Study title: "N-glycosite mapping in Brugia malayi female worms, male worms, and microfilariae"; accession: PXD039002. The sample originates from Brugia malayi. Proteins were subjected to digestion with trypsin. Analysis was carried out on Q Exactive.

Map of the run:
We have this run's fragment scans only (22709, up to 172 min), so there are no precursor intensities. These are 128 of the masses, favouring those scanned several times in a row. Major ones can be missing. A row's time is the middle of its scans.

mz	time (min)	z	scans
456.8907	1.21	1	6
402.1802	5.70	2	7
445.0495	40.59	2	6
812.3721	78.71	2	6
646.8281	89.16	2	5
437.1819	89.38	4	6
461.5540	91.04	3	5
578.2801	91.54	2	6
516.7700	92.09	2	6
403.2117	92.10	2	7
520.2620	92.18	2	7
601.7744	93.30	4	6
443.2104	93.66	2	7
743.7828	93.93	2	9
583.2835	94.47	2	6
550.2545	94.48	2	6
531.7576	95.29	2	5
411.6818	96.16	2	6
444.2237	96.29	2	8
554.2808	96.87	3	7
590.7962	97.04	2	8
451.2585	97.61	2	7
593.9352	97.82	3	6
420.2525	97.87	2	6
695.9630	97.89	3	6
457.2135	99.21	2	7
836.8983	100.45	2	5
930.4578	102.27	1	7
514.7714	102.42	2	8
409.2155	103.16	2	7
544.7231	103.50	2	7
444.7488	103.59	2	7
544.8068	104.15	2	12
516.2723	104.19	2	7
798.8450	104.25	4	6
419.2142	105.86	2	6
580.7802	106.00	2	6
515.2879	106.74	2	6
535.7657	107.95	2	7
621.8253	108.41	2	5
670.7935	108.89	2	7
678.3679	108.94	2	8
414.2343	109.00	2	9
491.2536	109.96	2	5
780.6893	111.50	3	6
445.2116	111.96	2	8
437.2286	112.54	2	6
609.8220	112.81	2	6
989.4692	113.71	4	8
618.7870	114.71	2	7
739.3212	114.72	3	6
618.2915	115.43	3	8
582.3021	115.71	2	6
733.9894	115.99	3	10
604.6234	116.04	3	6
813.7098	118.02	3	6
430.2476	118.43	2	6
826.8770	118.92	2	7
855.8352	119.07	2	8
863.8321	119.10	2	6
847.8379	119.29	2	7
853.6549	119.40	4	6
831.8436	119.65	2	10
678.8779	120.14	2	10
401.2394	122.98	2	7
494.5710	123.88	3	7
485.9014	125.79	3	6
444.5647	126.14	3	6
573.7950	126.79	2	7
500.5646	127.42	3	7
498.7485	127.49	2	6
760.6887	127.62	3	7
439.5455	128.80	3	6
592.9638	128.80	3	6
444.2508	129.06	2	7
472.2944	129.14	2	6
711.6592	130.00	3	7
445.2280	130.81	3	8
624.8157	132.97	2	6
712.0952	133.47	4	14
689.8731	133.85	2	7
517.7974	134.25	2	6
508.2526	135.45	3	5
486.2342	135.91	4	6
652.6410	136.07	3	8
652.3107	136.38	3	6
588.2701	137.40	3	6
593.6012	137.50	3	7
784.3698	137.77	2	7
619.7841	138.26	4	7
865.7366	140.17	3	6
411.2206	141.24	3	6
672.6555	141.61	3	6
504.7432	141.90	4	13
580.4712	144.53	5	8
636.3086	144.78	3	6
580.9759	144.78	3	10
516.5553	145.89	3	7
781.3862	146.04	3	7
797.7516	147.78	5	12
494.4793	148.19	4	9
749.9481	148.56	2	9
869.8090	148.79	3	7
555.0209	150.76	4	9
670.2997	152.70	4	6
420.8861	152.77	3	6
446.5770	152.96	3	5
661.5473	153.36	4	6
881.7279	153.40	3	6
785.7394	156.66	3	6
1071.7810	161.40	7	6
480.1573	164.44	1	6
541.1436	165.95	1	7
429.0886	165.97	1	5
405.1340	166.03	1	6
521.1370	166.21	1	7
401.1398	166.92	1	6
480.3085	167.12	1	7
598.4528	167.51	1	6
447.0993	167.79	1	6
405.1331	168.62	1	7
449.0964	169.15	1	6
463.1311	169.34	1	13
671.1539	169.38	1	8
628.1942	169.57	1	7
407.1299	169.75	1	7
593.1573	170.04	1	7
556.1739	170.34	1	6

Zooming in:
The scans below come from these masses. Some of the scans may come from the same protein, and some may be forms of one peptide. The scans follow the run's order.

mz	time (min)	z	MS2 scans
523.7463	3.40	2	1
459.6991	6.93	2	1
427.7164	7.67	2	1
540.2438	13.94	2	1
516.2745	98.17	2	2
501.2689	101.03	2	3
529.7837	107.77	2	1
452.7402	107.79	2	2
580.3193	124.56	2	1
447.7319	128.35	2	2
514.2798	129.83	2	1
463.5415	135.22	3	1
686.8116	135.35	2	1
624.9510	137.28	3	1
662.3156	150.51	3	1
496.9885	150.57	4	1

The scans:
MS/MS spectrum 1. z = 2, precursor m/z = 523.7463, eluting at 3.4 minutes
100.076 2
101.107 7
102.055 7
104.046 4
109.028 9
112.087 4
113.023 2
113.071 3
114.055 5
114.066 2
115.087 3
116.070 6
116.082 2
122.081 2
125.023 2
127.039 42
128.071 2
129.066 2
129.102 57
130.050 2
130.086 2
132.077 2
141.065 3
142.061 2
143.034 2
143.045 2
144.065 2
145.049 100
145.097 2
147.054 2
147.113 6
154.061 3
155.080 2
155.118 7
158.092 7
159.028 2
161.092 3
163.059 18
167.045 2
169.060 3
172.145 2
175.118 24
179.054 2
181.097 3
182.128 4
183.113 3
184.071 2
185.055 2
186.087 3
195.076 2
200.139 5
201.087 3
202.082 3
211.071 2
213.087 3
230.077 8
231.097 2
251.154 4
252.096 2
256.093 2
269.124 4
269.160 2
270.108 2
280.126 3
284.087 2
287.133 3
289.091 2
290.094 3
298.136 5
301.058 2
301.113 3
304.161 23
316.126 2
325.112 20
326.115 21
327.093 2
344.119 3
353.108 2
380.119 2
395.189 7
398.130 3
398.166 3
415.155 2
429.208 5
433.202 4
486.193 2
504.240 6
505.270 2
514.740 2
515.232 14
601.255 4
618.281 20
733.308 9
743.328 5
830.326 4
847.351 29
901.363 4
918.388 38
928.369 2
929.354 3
Peak assignments:
101.107 a1
102.055 Imm-E
112.087 Imm-R-NH3
158.092 y1-NH3
172.145 a2
175.118 y1
182.128 b2-H2O
183.113 b2-NH3
200.139 b2
287.133 y2-NH3
301.113 AND internal
304.161 y2
344.119 NDN internal
415.155 ANDN internal
429.208 b4
433.202 y3
504.240 y4
514.740 prec-H2O^2+
515.232 prec-NH3^2+
601.255 y5-NH3
618.281 y5
733.308 y6
743.328 b7
830.326 y7-NH3
847.351 y7
901.363 y8-NH3
918.388 y8
Call: KANDNAEER
Estimated confidence: 0.99
Could also be: nothing close
From: Major antigen, putative (Bma-lfi-1.1, A0A4E9FCT2)

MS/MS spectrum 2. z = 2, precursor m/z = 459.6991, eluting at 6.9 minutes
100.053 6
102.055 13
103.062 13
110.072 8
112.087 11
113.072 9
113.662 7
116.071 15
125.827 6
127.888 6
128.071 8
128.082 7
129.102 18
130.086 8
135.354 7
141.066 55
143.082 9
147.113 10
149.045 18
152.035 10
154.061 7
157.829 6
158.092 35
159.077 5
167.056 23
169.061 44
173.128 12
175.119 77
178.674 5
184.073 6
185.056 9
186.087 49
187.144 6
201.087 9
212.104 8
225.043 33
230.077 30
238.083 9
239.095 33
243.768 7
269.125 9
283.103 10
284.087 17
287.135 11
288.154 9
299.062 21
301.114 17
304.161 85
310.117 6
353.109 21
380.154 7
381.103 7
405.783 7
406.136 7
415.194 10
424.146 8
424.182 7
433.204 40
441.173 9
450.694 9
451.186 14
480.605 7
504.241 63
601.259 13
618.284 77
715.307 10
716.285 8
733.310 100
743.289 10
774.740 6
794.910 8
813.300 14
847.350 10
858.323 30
Against scan 1, the neutral mass is about 128.09 Da lighter. The peaks in common include scan 1's y1, y2, y3, y4, y5, y6 and y7. Shifted by that mass: scan 1's b4 to 301.114 (b3 here).
Peak assignments:
102.055 Imm-E
112.087 Imm-R-NH3
158.092 a2
169.061 b2-NH3
175.119 y1
186.087 b2
201.087 AE internal
230.077 ND internal
283.103 b3-H2O
284.087 b3-NH3
287.135 y2-NH3
301.114 b3
304.161 y2
415.194 y3-H2O
424.182 y7^2+
433.204 y3
450.694 prec-H2O^2+
451.186 prec-NH3^2+
504.241 y4
601.259 y5-NH3
618.284 y5
715.307 y6-H2O
716.285 y6-NH3
733.310 y6
847.350 y7
Call: ANDNAEER
Estimated confidence: 0.99
Could also be: nothing close
From: Major antigen, putative (Bma-lfi-1.1, A0A4E9FCT2)

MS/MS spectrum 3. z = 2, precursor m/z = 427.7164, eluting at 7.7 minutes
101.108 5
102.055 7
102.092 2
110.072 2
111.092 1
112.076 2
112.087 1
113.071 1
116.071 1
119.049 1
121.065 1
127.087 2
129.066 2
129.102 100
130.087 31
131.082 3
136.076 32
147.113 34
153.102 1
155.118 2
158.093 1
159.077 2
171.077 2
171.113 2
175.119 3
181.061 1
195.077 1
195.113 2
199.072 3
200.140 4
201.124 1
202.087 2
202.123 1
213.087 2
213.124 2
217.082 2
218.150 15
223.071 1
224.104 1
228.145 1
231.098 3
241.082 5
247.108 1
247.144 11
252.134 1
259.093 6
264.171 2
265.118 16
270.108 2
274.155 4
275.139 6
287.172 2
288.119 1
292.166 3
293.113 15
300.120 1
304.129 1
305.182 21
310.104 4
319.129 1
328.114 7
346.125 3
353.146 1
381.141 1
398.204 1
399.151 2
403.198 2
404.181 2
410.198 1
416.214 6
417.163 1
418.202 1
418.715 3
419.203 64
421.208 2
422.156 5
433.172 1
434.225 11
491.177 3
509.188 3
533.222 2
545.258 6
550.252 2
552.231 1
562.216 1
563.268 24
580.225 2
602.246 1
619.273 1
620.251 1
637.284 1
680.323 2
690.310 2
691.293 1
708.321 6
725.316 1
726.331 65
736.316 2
Peak assignments:
101.108 a1
102.055 Imm-E
129.102 y1-H2O
130.087 y1-NH3
131.082 SA-CO internal
136.076 Imm-Y
147.113 y1
159.077 SA internal
199.072 ES-H2O internal
200.140 y2-H2O
201.124 y2-NH3
217.082 ES internal
218.150 y2
231.098 EE-CO internal
241.082 EE-H2O internal
259.093 EE internal
264.171 a2
265.118 YE-CO internal
270.108 ESA-H2O internal
274.155 b2-H2O
275.139 b2-NH3
287.172 y3-H2O
288.119 ESA internal
292.166 b2
293.113 YE internal
305.182 y3
328.114 EES-H2O internal
346.125 EES internal
403.198 b3-H2O
404.181 b3-NH3
416.214 y4-H2O
417.163 EESA internal
418.715 prec-H2O^2+
419.203 prec-NH3^2+
421.208 b3
422.156 YEE internal
434.225 y4
509.188 YEES internal
533.222 b4-NH3
545.258 y5-H2O
550.252 b4
563.268 y5
619.273 b5-H2O
620.251 b5-NH3
637.284 b5
680.323 a6
690.310 b6-H2O
691.293 b6-NH3
708.321 b6
726.331 y6
Call: KYEESAK
Estimated confidence: 0.99
Could also be: nothing close
From: Major antigen, putative (Bma-lfi-1.1, A0A4E9FCT2)

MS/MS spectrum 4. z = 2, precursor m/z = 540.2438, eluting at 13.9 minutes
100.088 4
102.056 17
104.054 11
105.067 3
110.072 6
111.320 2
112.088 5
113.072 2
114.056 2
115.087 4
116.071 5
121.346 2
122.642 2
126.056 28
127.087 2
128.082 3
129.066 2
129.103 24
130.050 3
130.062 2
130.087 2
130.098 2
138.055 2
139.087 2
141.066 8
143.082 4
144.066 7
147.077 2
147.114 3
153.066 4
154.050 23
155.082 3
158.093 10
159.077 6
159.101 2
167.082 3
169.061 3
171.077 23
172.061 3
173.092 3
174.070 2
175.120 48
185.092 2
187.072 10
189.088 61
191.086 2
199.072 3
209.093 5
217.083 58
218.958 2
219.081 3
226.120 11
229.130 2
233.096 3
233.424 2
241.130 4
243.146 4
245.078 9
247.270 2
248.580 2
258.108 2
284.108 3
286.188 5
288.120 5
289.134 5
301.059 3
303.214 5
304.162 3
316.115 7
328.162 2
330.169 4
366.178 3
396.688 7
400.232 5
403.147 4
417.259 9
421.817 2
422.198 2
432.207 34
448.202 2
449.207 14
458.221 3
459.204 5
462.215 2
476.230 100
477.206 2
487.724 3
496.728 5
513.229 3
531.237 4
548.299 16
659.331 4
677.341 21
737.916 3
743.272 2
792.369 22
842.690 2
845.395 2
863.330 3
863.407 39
Peak assignments:
102.056 Imm-E
104.054 Imm-M
112.088 Imm-R-NH3
158.093 y1-NH3
159.077 AD-CO internal
175.120 y1
187.072 AD internal
189.088 a2
199.072 b2-H2O
217.083 b2
243.146 NK internal
245.078 DE internal
286.188 y2-NH3
288.120 b3
303.214 y2
316.115 EAD internal
330.169 y5-H2O^2+
396.688 y6^2+
400.232 y3-NH3
403.147 b4
417.259 y3
432.207 y7^2+
487.724 y8-H2O^2+
496.728 y8^2+
531.237 prec-H2O^2+
548.299 y4
659.331 y5-H2O
677.341 y5
792.369 y6
845.395 y7-H2O
863.407 y7
Call: SEADEMNKR
Estimated confidence: 0.99
Could also be: nothing close
From: Major antigen, putative (Bma-lfi-1.1, A0A4E9FCT2)

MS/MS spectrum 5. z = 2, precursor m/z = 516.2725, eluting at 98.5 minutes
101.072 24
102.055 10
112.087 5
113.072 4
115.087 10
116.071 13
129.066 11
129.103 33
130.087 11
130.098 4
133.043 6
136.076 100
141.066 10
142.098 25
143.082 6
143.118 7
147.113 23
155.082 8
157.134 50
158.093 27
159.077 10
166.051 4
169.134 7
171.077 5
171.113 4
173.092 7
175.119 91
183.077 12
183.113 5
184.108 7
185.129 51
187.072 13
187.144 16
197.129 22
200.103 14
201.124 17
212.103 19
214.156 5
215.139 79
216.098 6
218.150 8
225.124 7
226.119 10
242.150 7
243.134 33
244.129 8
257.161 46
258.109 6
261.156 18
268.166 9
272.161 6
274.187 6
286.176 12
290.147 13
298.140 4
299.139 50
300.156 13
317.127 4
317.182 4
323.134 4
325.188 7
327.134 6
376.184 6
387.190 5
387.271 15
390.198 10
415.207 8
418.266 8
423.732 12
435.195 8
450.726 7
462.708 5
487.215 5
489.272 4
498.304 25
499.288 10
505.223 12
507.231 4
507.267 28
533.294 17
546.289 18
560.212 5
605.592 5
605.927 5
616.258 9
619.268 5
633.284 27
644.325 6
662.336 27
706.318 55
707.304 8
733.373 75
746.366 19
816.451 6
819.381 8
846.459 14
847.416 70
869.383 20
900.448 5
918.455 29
Peak assignments:
101.072 Imm-Q
102.055 Imm-E
129.103 y1-H2O
130.087 y1-NH3
147.113 y1
157.134 a2
185.129 b2
244.129 y2-NH3
261.156 y2
268.166 b3-H2O
286.176 b3
376.184 y3
415.207 y7-H2O^2+
450.726 y8-H2O^2+
487.215 y4-H2O
505.223 y4
507.267 prec-H2O^2+
616.258 y5-NH3
633.284 y5
746.366 y6
847.416 y7
900.448 y8-H2O
918.455 y8
Call: IATLQEDNK
Estimated confidence: 0.99
Could also be: nothing close
From: Major antigen, putative (Bma-lfi-1.1, A0A4E9FCT2)
Likely co-fragmented peptide: YYC[+57.0215]GVGADK [z=2] - b2 327.134, y4 390.198, y6 546.289, y7 706.318, y8 869.383

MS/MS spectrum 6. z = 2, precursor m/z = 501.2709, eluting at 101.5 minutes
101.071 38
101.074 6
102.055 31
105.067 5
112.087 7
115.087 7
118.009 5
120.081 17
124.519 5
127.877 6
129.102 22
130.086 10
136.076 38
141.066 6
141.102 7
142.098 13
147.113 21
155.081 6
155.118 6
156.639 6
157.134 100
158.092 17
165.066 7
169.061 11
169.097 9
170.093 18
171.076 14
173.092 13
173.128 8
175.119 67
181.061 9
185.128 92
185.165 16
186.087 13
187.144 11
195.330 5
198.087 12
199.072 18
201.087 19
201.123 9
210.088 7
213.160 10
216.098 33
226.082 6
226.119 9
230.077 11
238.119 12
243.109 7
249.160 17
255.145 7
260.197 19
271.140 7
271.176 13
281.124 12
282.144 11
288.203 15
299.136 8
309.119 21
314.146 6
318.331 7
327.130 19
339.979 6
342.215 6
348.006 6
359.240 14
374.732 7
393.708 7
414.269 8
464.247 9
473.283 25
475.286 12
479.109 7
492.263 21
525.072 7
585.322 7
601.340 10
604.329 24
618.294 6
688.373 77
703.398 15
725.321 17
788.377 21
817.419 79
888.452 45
Peak assignments:
101.071 Imm-Q
102.055 Imm-E
112.087 Imm-R-NH3
157.134 a2
158.092 y1-NH3
173.092 AE-CO internal
175.119 y1
185.128 b2
186.087 NA internal
198.087 SQ-H2O internal
201.087 AE internal
216.098 SQ internal
243.109 QN internal
271.176 y2-NH3
288.203 y2
314.146 QNA internal
342.215 y3-NH3
359.240 y3
473.283 y4
492.263 prec-H2O^2+
601.340 y5
688.373 y6
817.419 y7
888.452 y8
Call: LAESQNALR
Estimated confidence: 0.99
Could also be: nothing close
From: Major antigen, putative (Bma-lfi-1.1, A0A4E9FCT2)

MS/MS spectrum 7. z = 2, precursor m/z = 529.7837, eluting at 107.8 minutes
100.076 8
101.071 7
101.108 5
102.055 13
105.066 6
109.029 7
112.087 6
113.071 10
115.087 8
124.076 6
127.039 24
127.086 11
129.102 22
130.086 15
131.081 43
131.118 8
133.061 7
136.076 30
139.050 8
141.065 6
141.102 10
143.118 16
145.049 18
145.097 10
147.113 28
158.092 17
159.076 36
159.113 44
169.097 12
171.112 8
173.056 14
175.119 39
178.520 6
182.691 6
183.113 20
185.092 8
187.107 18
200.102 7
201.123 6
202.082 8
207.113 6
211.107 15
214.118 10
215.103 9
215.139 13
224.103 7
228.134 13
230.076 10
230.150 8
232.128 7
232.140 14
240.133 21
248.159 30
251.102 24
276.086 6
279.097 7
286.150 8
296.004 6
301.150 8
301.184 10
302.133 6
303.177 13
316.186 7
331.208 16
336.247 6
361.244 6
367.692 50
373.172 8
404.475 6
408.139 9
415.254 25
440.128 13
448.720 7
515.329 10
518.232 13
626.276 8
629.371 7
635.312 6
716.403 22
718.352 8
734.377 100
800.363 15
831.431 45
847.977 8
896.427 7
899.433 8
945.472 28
Peak assignments:
101.071 Imm-Q
112.087 Imm-R-NH3
158.092 y1-NH3
175.119 y1
211.107 b2-NH3
228.134 b2
286.150 y2-NH3
303.177 y2
515.329 y4
626.276 b6-NH3
629.371 y5
716.403 y6
831.431 y7
945.472 y8
Call: INDSNVLQR
Estimated confidence: 0.99
Could also be: nothing close
From: Major antigen, putative (Bma-lfi-1.1, A0A4E9FCT2)

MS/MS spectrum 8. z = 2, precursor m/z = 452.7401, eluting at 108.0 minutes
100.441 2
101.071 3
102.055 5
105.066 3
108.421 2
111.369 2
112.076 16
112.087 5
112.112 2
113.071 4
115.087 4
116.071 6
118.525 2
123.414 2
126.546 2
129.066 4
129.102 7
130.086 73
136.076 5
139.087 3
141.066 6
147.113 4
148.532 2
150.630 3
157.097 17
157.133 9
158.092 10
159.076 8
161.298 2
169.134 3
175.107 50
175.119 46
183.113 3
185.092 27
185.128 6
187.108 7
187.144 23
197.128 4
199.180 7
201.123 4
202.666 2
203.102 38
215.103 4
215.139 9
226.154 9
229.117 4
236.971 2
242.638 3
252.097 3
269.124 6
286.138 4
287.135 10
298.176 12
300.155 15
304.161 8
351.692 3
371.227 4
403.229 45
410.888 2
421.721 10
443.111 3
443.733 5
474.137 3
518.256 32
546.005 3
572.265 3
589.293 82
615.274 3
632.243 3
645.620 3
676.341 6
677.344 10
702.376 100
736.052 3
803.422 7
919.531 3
Peak assignments:
102.055 Imm-E
112.087 Imm-R-NH3
157.133 LA-CO internal
158.092 y1-NH3
175.107 a2
175.119 y1
185.092 b2-H2O
185.128 LA internal
187.108 DV-CO internal
187.144 TL-CO internal
197.128 TL-H2O internal
201.123 VE-CO internal
203.102 b2
215.103 DV internal
215.139 TL internal
229.117 VE internal
286.138 ADV internal
287.135 y2-NH3
298.176 b3-H2O
300.155 LAD internal
304.161 y2
351.692 y6^2+
403.229 y3
443.733 prec-H2O^2+
518.256 y4
572.265 y5-NH3
589.293 y5
702.376 y6
803.422 y7
Call: TTLADVER
Estimated confidence: 0.99
Could also be: nothing close
From: Major antigen, putative (Bma-lfi-1.1, A0A4E9FCT2)

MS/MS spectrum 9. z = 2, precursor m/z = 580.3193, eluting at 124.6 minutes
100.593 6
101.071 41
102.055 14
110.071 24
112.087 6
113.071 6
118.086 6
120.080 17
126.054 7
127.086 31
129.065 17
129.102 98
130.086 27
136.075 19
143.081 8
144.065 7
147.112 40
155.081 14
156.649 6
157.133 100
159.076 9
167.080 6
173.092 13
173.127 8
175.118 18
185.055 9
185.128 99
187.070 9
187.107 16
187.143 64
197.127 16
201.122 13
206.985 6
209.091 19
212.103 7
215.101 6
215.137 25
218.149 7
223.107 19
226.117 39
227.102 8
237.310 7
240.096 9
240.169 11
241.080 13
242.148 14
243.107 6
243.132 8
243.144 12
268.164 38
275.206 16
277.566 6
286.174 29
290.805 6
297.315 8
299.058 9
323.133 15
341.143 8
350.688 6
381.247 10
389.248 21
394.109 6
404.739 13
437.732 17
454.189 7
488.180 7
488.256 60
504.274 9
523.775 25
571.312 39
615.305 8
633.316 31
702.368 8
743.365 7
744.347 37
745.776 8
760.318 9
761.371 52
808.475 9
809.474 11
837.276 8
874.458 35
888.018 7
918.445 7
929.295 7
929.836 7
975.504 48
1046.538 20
Compared with scan 5, this peptide measures about 128.09 Da heavier. The peaks in common include scan 5's b2, b3 and y1. Moved by the same mass: scan 5's y2 to 389.248 (y3 here), y3 to 504.274 (y4 here), y4 to 633.316 (y5 here), y5 to 761.371 (y6 here), y6 to 874.458 (y7 here).
Peak assignments:
101.071 Imm-Q
102.055 Imm-E
129.102 y1-H2O
130.086 y1-NH3
147.112 y1
155.081 AT-H2O internal
157.133 a2
173.092 AT internal
185.128 b2
187.143 TL-CO internal
197.127 TL-H2O internal
215.137 TL internal
242.148 LQ internal
243.144 NK internal
268.164 b3-H2O
275.206 y2
286.174 b3
381.247 b4-H2O
389.248 y3
437.732 y7^2+
488.256 y8^2+
504.274 y4
523.775 y9^2+
571.312 prec-H2O^2+
615.305 y5-H2O
633.316 y5
743.365 y6-H2O
744.347 y6-NH3
761.371 y6
874.458 y7
975.504 y8
1046.538 y9
Call: IATLQEDNKK
Estimated confidence: 0.99
Could also be: nothing close
From: Major antigen, putative (Bma-lfi-1.1, A0A4E9FCT2)

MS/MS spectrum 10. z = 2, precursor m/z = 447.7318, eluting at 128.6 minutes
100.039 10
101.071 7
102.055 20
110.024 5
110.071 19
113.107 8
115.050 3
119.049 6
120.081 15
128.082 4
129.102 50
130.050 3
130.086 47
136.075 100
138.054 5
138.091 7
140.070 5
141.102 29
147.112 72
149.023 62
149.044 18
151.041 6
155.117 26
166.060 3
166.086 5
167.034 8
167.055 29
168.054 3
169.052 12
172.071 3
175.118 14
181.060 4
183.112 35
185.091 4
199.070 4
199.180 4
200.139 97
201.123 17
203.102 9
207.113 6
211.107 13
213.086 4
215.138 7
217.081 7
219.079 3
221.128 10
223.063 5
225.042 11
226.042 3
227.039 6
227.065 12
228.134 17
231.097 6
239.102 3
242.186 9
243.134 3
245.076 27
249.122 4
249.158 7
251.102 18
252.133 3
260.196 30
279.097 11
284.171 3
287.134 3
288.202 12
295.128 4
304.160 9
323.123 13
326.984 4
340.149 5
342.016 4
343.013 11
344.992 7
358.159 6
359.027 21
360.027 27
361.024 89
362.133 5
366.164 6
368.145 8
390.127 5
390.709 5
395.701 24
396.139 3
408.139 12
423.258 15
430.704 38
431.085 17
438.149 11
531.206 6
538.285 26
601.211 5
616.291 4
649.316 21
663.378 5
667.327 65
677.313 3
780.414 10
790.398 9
Peak assignments:
102.055 Imm-E
129.102 y1-H2O
130.086 y1-NH3
136.075 Imm-Y
147.112 y1
200.139 a2
211.107 b2-NH3
228.134 b2
242.186 y2-H2O
260.196 y2
340.149 b3-NH3
358.159 LED internal
390.127 EDY-H2O internal
390.709 y6^2+
408.139 EDY internal
423.258 y3
538.285 y4
649.316 y5-H2O
667.327 y5
780.414 y6
Call: NLEDYLK
Estimated confidence: 0.99
Could also be: nothing close
From: Major antigen, putative (Bma-lfi-1.1, A0A4E9FCT2)

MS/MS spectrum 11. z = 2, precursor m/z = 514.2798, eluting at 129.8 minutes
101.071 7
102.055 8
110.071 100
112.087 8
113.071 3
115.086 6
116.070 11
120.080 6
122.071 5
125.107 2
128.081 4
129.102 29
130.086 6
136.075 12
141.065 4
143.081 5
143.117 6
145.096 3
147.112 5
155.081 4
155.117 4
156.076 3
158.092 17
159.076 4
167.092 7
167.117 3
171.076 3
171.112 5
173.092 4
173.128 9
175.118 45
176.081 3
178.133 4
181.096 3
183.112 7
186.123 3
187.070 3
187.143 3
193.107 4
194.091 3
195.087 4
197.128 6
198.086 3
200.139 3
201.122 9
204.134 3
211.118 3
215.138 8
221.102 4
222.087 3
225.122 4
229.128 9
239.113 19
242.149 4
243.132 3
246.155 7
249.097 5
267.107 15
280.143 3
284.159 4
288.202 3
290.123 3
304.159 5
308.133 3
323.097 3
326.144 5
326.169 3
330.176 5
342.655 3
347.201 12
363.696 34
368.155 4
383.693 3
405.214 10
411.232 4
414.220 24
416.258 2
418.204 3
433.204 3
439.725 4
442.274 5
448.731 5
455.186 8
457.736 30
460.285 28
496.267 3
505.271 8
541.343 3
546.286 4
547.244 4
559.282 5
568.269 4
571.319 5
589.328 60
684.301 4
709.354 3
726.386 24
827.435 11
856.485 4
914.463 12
Peak assignments:
102.055 Imm-E
110.071 Imm-H
112.087 Imm-R-NH3
145.096 TA-CO internal
155.081 TA-H2O internal
158.092 y1-NH3
173.092 TA internal
173.128 a2
175.118 y1
183.112 b2-H2O
187.143 LT-CO internal
197.128 LT-H2O internal
201.122 b2
211.118 TH-CO internal
215.138 LT internal
221.102 TH-H2O internal
225.122 EL-H2O internal
229.128 y2-NH3
239.113 TH internal
243.132 EL internal
246.155 y2
249.097 HE-H2O internal
267.107 HE internal
284.159 b3-H2O
308.133 STH-H2O internal
326.144 STH internal
330.176 y3-NH3
347.201 y3
363.696 y6^2+
368.155 THE internal
405.214 y7-H2O^2+
414.220 y7^2+
442.274 y4-H2O
448.731 y8-H2O^2+
455.186 STHE internal
457.736 y8^2+
460.285 y4
505.271 prec-H2O^2+
568.269 b5
571.319 y5-H2O
589.328 y5
709.354 y6-NH3
726.386 y6
827.435 y7
914.463 y8
Call: ISTHELTAR
Estimated confidence: 0.99
Could also be: nothing close
From: Major antigen, putative (Bma-lfi-1.1, A0A4E9FCT2)

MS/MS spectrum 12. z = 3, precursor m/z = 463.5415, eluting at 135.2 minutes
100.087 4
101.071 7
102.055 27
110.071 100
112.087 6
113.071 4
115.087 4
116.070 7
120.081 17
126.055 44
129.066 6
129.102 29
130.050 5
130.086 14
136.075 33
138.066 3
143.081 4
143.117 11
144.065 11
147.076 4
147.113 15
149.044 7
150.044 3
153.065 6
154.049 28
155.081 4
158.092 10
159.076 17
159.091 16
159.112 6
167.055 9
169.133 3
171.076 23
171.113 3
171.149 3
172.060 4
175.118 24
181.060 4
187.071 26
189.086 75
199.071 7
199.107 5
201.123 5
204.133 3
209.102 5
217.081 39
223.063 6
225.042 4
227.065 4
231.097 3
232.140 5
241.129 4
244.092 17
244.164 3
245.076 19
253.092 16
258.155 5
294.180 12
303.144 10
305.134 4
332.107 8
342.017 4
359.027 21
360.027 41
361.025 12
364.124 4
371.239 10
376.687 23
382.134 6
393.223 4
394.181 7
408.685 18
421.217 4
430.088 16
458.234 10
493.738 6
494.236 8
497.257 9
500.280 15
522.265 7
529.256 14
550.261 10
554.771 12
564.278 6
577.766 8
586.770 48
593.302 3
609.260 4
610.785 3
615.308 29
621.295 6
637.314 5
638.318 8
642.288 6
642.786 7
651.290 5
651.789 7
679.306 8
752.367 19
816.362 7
Peak assignments:
102.055 Imm-E
110.071 Imm-H
112.087 Imm-R-NH3
153.065 y2-NH3^2+
158.092 y1-NH3
175.118 y1
189.086 a2
199.071 b2-H2O
217.081 b2
244.092 DAG internal
258.155 y2-CH4SO
332.107 b3
364.124 HDE-H2O internal
371.239 y3-CH4SO
376.687 y6-CH4SO^2+
382.134 HDE internal
408.685 y6^2+
493.738 y8^2+
497.257 y9-CH4SO^2+
500.280 y4-CH4SO
529.256 y9^2+
554.771 y10-CH4SO^2+
564.278 y4
577.766 y10-H2O^2+
586.770 y10^2+
615.308 y5-CH4SO
642.288 y11-H2O^2+
642.786 y11-H2O^2+ iso1
651.290 y11^2+
651.789 y11^2+ iso1
679.306 y5
752.367 y6-CH4SO
816.362 y6
Call: SEDAGLHDELM[+15.9949]R
Estimated confidence: 0.99
Could also be: nothing close
From: Major antigen, putative (Bma-lfi-1.1, A0A4E9FCT2)
Likely co-fragmented peptide: YRTEAQDEVFK [z=3] - y1 147.113, y2 294.180, b3 421.217, b4 550.261, b5 621.295, y5 637.314

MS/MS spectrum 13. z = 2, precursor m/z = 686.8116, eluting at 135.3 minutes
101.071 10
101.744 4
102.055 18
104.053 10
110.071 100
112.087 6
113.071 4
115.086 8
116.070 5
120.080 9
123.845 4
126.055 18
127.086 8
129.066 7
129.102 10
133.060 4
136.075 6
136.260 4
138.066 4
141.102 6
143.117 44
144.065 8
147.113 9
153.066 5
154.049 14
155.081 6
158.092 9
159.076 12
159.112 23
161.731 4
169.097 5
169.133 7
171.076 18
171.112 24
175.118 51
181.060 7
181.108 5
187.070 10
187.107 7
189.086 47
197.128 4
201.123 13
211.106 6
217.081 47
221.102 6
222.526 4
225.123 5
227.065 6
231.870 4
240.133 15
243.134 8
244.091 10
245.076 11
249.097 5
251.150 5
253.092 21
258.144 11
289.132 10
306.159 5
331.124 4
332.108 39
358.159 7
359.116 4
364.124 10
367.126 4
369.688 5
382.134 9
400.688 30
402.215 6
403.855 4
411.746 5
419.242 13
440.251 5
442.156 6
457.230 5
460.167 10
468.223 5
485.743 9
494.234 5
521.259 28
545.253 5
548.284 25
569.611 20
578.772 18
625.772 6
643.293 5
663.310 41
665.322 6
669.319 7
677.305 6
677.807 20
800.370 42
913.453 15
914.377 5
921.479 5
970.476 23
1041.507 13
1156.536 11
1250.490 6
Relative to scan 12, this peptide measures about 15.99 Da lighter. The peaks in common include that scan's b2, b3 and y1. Moved by the same mass, divided by the ion's charge: scan 12's y4 to 548.284, y5 to 663.310, y6 to 800.370, y6^2+ to 400.688, y8^2+ to 485.743.
Peak assignments:
101.071 AG-CO internal
102.055 Imm-E
104.053 Imm-M
110.071 Imm-H
112.087 Imm-R-NH3
129.066 AG internal
143.117 GL-CO internal
158.092 y1-NH3
159.076 DA-CO internal
171.112 GL internal
175.118 y1
187.070 DA internal
189.086 a2
217.081 b2
225.123 EL-H2O internal
227.065 ED-H2O internal
243.134 EL internal
244.091 DAG internal
245.076 ED internal
251.150 LH internal
253.092 HD internal
289.132 y2-NH3
306.159 y2
332.108 b3
358.159 DEL internal
364.124 HDE-H2O internal
382.134 HDE internal
400.688 y6^2+
402.215 y3-NH3
419.242 y3
442.156 b5-H2O
457.230 y7^2+
460.167 b5
485.743 y8^2+
521.259 y9^2+
548.284 y4
578.772 y10^2+
643.293 y11^2+
663.310 y5
677.807 prec-H2O^2+
800.370 y6
913.453 y7
970.476 y8
1041.507 y9
1156.536 y10
Call: SEDAGLHDELMR
Estimated confidence: 0.99
Could also be: nothing close
From: Major antigen, putative (Bma-lfi-1.1, A0A4E9FCT2)

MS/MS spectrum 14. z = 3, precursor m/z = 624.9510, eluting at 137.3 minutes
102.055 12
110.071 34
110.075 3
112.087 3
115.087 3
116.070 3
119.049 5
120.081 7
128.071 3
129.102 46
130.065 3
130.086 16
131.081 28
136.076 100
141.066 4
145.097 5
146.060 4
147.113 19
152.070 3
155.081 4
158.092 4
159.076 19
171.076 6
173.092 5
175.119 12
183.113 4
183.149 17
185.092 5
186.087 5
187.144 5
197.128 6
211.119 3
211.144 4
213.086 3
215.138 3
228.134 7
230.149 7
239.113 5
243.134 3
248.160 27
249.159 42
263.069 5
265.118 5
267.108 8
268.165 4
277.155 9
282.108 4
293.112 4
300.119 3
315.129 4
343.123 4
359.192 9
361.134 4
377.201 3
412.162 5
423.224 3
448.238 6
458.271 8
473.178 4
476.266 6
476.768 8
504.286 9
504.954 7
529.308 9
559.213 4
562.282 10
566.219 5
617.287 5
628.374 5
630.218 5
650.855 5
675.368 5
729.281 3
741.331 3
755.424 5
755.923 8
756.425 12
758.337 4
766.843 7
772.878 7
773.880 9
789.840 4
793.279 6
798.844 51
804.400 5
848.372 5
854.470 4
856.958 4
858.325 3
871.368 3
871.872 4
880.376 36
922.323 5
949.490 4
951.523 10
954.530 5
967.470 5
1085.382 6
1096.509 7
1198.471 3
Peak assignments:
102.055 Imm-E
110.071 Imm-H
116.070 y2-NH3^2+
129.102 y1-H2O
130.086 y1-NH3
136.076 Imm-Y
147.113 y1
158.092 NA-CO internal
186.087 NA internal
211.119 TH-CO internal
215.138 EI-CO internal
228.134 IN internal
230.149 y2-H2O
239.113 TH internal
243.134 EI internal
248.160 y2
249.159 a2
263.069 DM[+15.9949] internal
265.118 EY-CO internal
267.108 HE internal
277.155 b2
293.112 EY internal
315.129 NAE internal
359.192 y3-H2O
377.201 y3
448.238 y4
559.213 HEYE internal
562.282 y5
617.287 y10^2+
675.368 y6
741.331 y12^2+
766.843 y13-CH4SO^2+
789.840 y13-H2O^2+
798.844 y13^2+
804.400 y7
848.372 y14-CH4SO^2+
871.368 y14-H2O^2+
871.872 y14-H2O^2+ iso1
880.376 y14^2+
967.470 y8
1096.509 y9
1198.471 b9
Call: LYDM[+15.9949]THEYEINAETK
Estimated confidence: 0.99
Could also be: nothing close
From: Major antigen, putative (Bma-lfi-1.1, A0A4E9FCT2)

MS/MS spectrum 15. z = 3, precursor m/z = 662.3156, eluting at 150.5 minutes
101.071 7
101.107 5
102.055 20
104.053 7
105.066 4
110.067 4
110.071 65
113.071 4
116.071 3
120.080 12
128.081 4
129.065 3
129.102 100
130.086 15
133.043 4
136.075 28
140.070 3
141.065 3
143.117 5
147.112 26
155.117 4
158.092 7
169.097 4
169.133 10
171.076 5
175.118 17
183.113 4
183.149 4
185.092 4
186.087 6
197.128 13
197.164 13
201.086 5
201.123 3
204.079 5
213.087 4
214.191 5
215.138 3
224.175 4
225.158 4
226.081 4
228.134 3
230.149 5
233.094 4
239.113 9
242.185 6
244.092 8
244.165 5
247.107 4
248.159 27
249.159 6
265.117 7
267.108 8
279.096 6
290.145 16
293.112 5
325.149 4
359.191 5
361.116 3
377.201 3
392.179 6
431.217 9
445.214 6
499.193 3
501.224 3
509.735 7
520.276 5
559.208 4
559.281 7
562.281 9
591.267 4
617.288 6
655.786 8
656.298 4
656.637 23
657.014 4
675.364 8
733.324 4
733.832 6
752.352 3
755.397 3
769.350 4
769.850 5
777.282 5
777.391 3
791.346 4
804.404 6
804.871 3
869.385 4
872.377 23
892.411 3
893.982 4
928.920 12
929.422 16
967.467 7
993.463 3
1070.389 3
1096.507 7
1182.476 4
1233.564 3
Against scan 14, this peptide measures about 112.09 Da heavier. Recurring here: scan 14's y2, y3, y5, y6, y7, y8, y9 and y10^2+.
Peak assignments:
101.107 a1
102.055 Imm-E
104.053 Imm-M
110.071 Imm-H
116.071 y2-NH3^2+
129.102 y1-H2O
130.086 y1-NH3
136.075 Imm-Y
147.112 y1
158.092 NA-CO internal
186.087 NA internal
201.086 AE internal
214.191 a2
224.175 b2-H2O
225.158 b2-NH3
228.134 IN internal
230.149 y2-H2O
233.094 MT internal
239.113 TH internal
242.185 b2
248.159 y2
265.117 EY-CO internal
267.108 HE internal
279.096 YD internal
293.112 EY internal
359.191 y3-H2O
377.201 y3
392.179 LYD internal
431.217 y4-NH3
445.214 b7^2+
499.193 MTHE internal
501.224 b8-NH3^2+
509.735 b8^2+
520.276 b4
559.208 HEYE internal
562.281 y5
591.267 b9^2+
617.288 y10^2+
655.786 b10^2+
656.637 prec-NH3^3+
675.364 y6
733.324 y12^2+
733.832 y12^2+ iso1
752.352 b6
769.350 b12^2+
769.850 b12^2+ iso1
804.404 y7
804.871 b13^2+
869.385 b14^2+
872.377 y14^2+
928.920 y15^2+
929.422 y15^2+ iso1
967.467 y8
1096.507 y9
1233.564 y10
Call: KLYDMTHEYEINAETK
Estimated confidence: 0.99
Could also be: nothing close
From: Major antigen, putative (Bma-lfi-1.1, A0A4E9FCT2)

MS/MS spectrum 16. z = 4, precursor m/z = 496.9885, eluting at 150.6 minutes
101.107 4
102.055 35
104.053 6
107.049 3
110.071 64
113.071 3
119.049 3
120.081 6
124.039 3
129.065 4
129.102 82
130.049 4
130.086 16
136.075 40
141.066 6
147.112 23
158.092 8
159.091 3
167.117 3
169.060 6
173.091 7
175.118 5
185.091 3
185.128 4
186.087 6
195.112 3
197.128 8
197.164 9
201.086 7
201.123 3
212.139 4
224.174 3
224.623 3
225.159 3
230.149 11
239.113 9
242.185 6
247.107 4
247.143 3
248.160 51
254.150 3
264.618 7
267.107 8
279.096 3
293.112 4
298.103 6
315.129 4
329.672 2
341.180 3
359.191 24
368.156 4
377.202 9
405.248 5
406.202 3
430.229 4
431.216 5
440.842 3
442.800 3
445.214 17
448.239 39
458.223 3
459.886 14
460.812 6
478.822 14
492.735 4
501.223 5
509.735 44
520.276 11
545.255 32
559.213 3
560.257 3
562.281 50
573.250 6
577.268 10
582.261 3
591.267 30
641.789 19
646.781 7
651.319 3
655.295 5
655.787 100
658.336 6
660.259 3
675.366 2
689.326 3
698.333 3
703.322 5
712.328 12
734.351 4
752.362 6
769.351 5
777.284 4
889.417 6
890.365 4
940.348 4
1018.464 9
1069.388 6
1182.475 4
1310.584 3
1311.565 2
The same neutral mass as scan 15, in a different charge state and at about the same time. The peaks in common include that scan's b9^2+, b10^2+, b12^2+, y1, y2, y3, y5 and y6.
Peak assignments:
101.107 a1
102.055 Imm-E
104.053 Imm-M
110.071 Imm-H
129.102 y1-H2O
130.086 y1-NH3
136.075 Imm-Y
147.112 y1
158.092 NA-CO internal
173.091 AE-CO internal
186.087 NA internal
201.086 AE internal
224.174 b2-H2O
224.623 y4^2+
225.159 b2-NH3
230.149 y2-H2O
239.113 TH internal
242.185 b2
248.160 y2
267.107 HE internal
279.096 YD internal
293.112 EY internal
315.129 NAE internal
329.672 y6-NH3^2+
359.191 y3-H2O
368.156 THE internal
377.202 y3
405.248 b3
430.229 y4-H2O
431.216 y4-NH3
445.214 b7^2+
448.239 y4
492.735 prec-NH3^4+
501.223 b8-NH3^2+
509.735 b8^2+
520.276 b4
545.255 y5-NH3
559.213 HEYE internal
562.281 y5
582.261 b9-H2O^2+
591.267 b9^2+
646.781 b10-H2O^2+
651.319 b5
655.787 b10^2+
658.336 y6-NH3
675.366 y6
703.322 b11-H2O^2+
712.328 b11^2+
734.351 b6-H2O
752.362 b6
769.351 b12^2+
889.417 b7
1018.464 b8
Call: KLYDMTHEYEINAETK
Estimated confidence: 0.99
Could also be: nothing close
From: Major antigen, putative (Bma-lfi-1.1, A0A4E9FCT2)

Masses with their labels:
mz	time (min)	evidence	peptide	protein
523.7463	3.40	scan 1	KANDNAEER	Bma-lfi-1.1
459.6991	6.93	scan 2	ANDNAEER	Bma-lfi-1.1
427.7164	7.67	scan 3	KYEESAK	Bma-lfi-1.1
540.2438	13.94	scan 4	SEADEMNKR	Bma-lfi-1.1
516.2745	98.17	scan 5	IATLQEDNK	Bma-lfi-1.1
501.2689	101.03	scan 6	LAESQNALR	Bma-lfi-1.1
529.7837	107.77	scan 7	INDSNVLQR	Bma-lfi-1.1
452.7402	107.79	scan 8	TTLADVER	Bma-lfi-1.1
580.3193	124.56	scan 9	IATLQEDNKK	Bma-lfi-1.1
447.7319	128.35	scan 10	NLEDYLK	Bma-lfi-1.1
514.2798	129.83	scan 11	ISTHELTAR	Bma-lfi-1.1
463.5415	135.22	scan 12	SEDAGLHDELM[+15.9949]R	Bma-lfi-1.1
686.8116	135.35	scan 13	SEDAGLHDELMR	Bma-lfi-1.1
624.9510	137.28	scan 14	LYDM[+15.9949]THEYEINAETK	Bma-lfi-1.1
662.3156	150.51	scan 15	KLYDMTHEYEINAETK	Bma-lfi-1.1
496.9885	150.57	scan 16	KLYDMTHEYEINAETK	Bma-lfi-1.1

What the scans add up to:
- Scans 1, 2, 3, 4, 5, 6, 7, 8, 9, 10, 11, 12, 13, 14, 15 and 16: 14 peptides of Major antigen, putative (Bma-lfi-1.1, A0A4E9FCT2). These scans cover residues 321-339, 369-393, 421-429, 482-488, 517-533, 543-561 and 564-572 of its 2029 residues.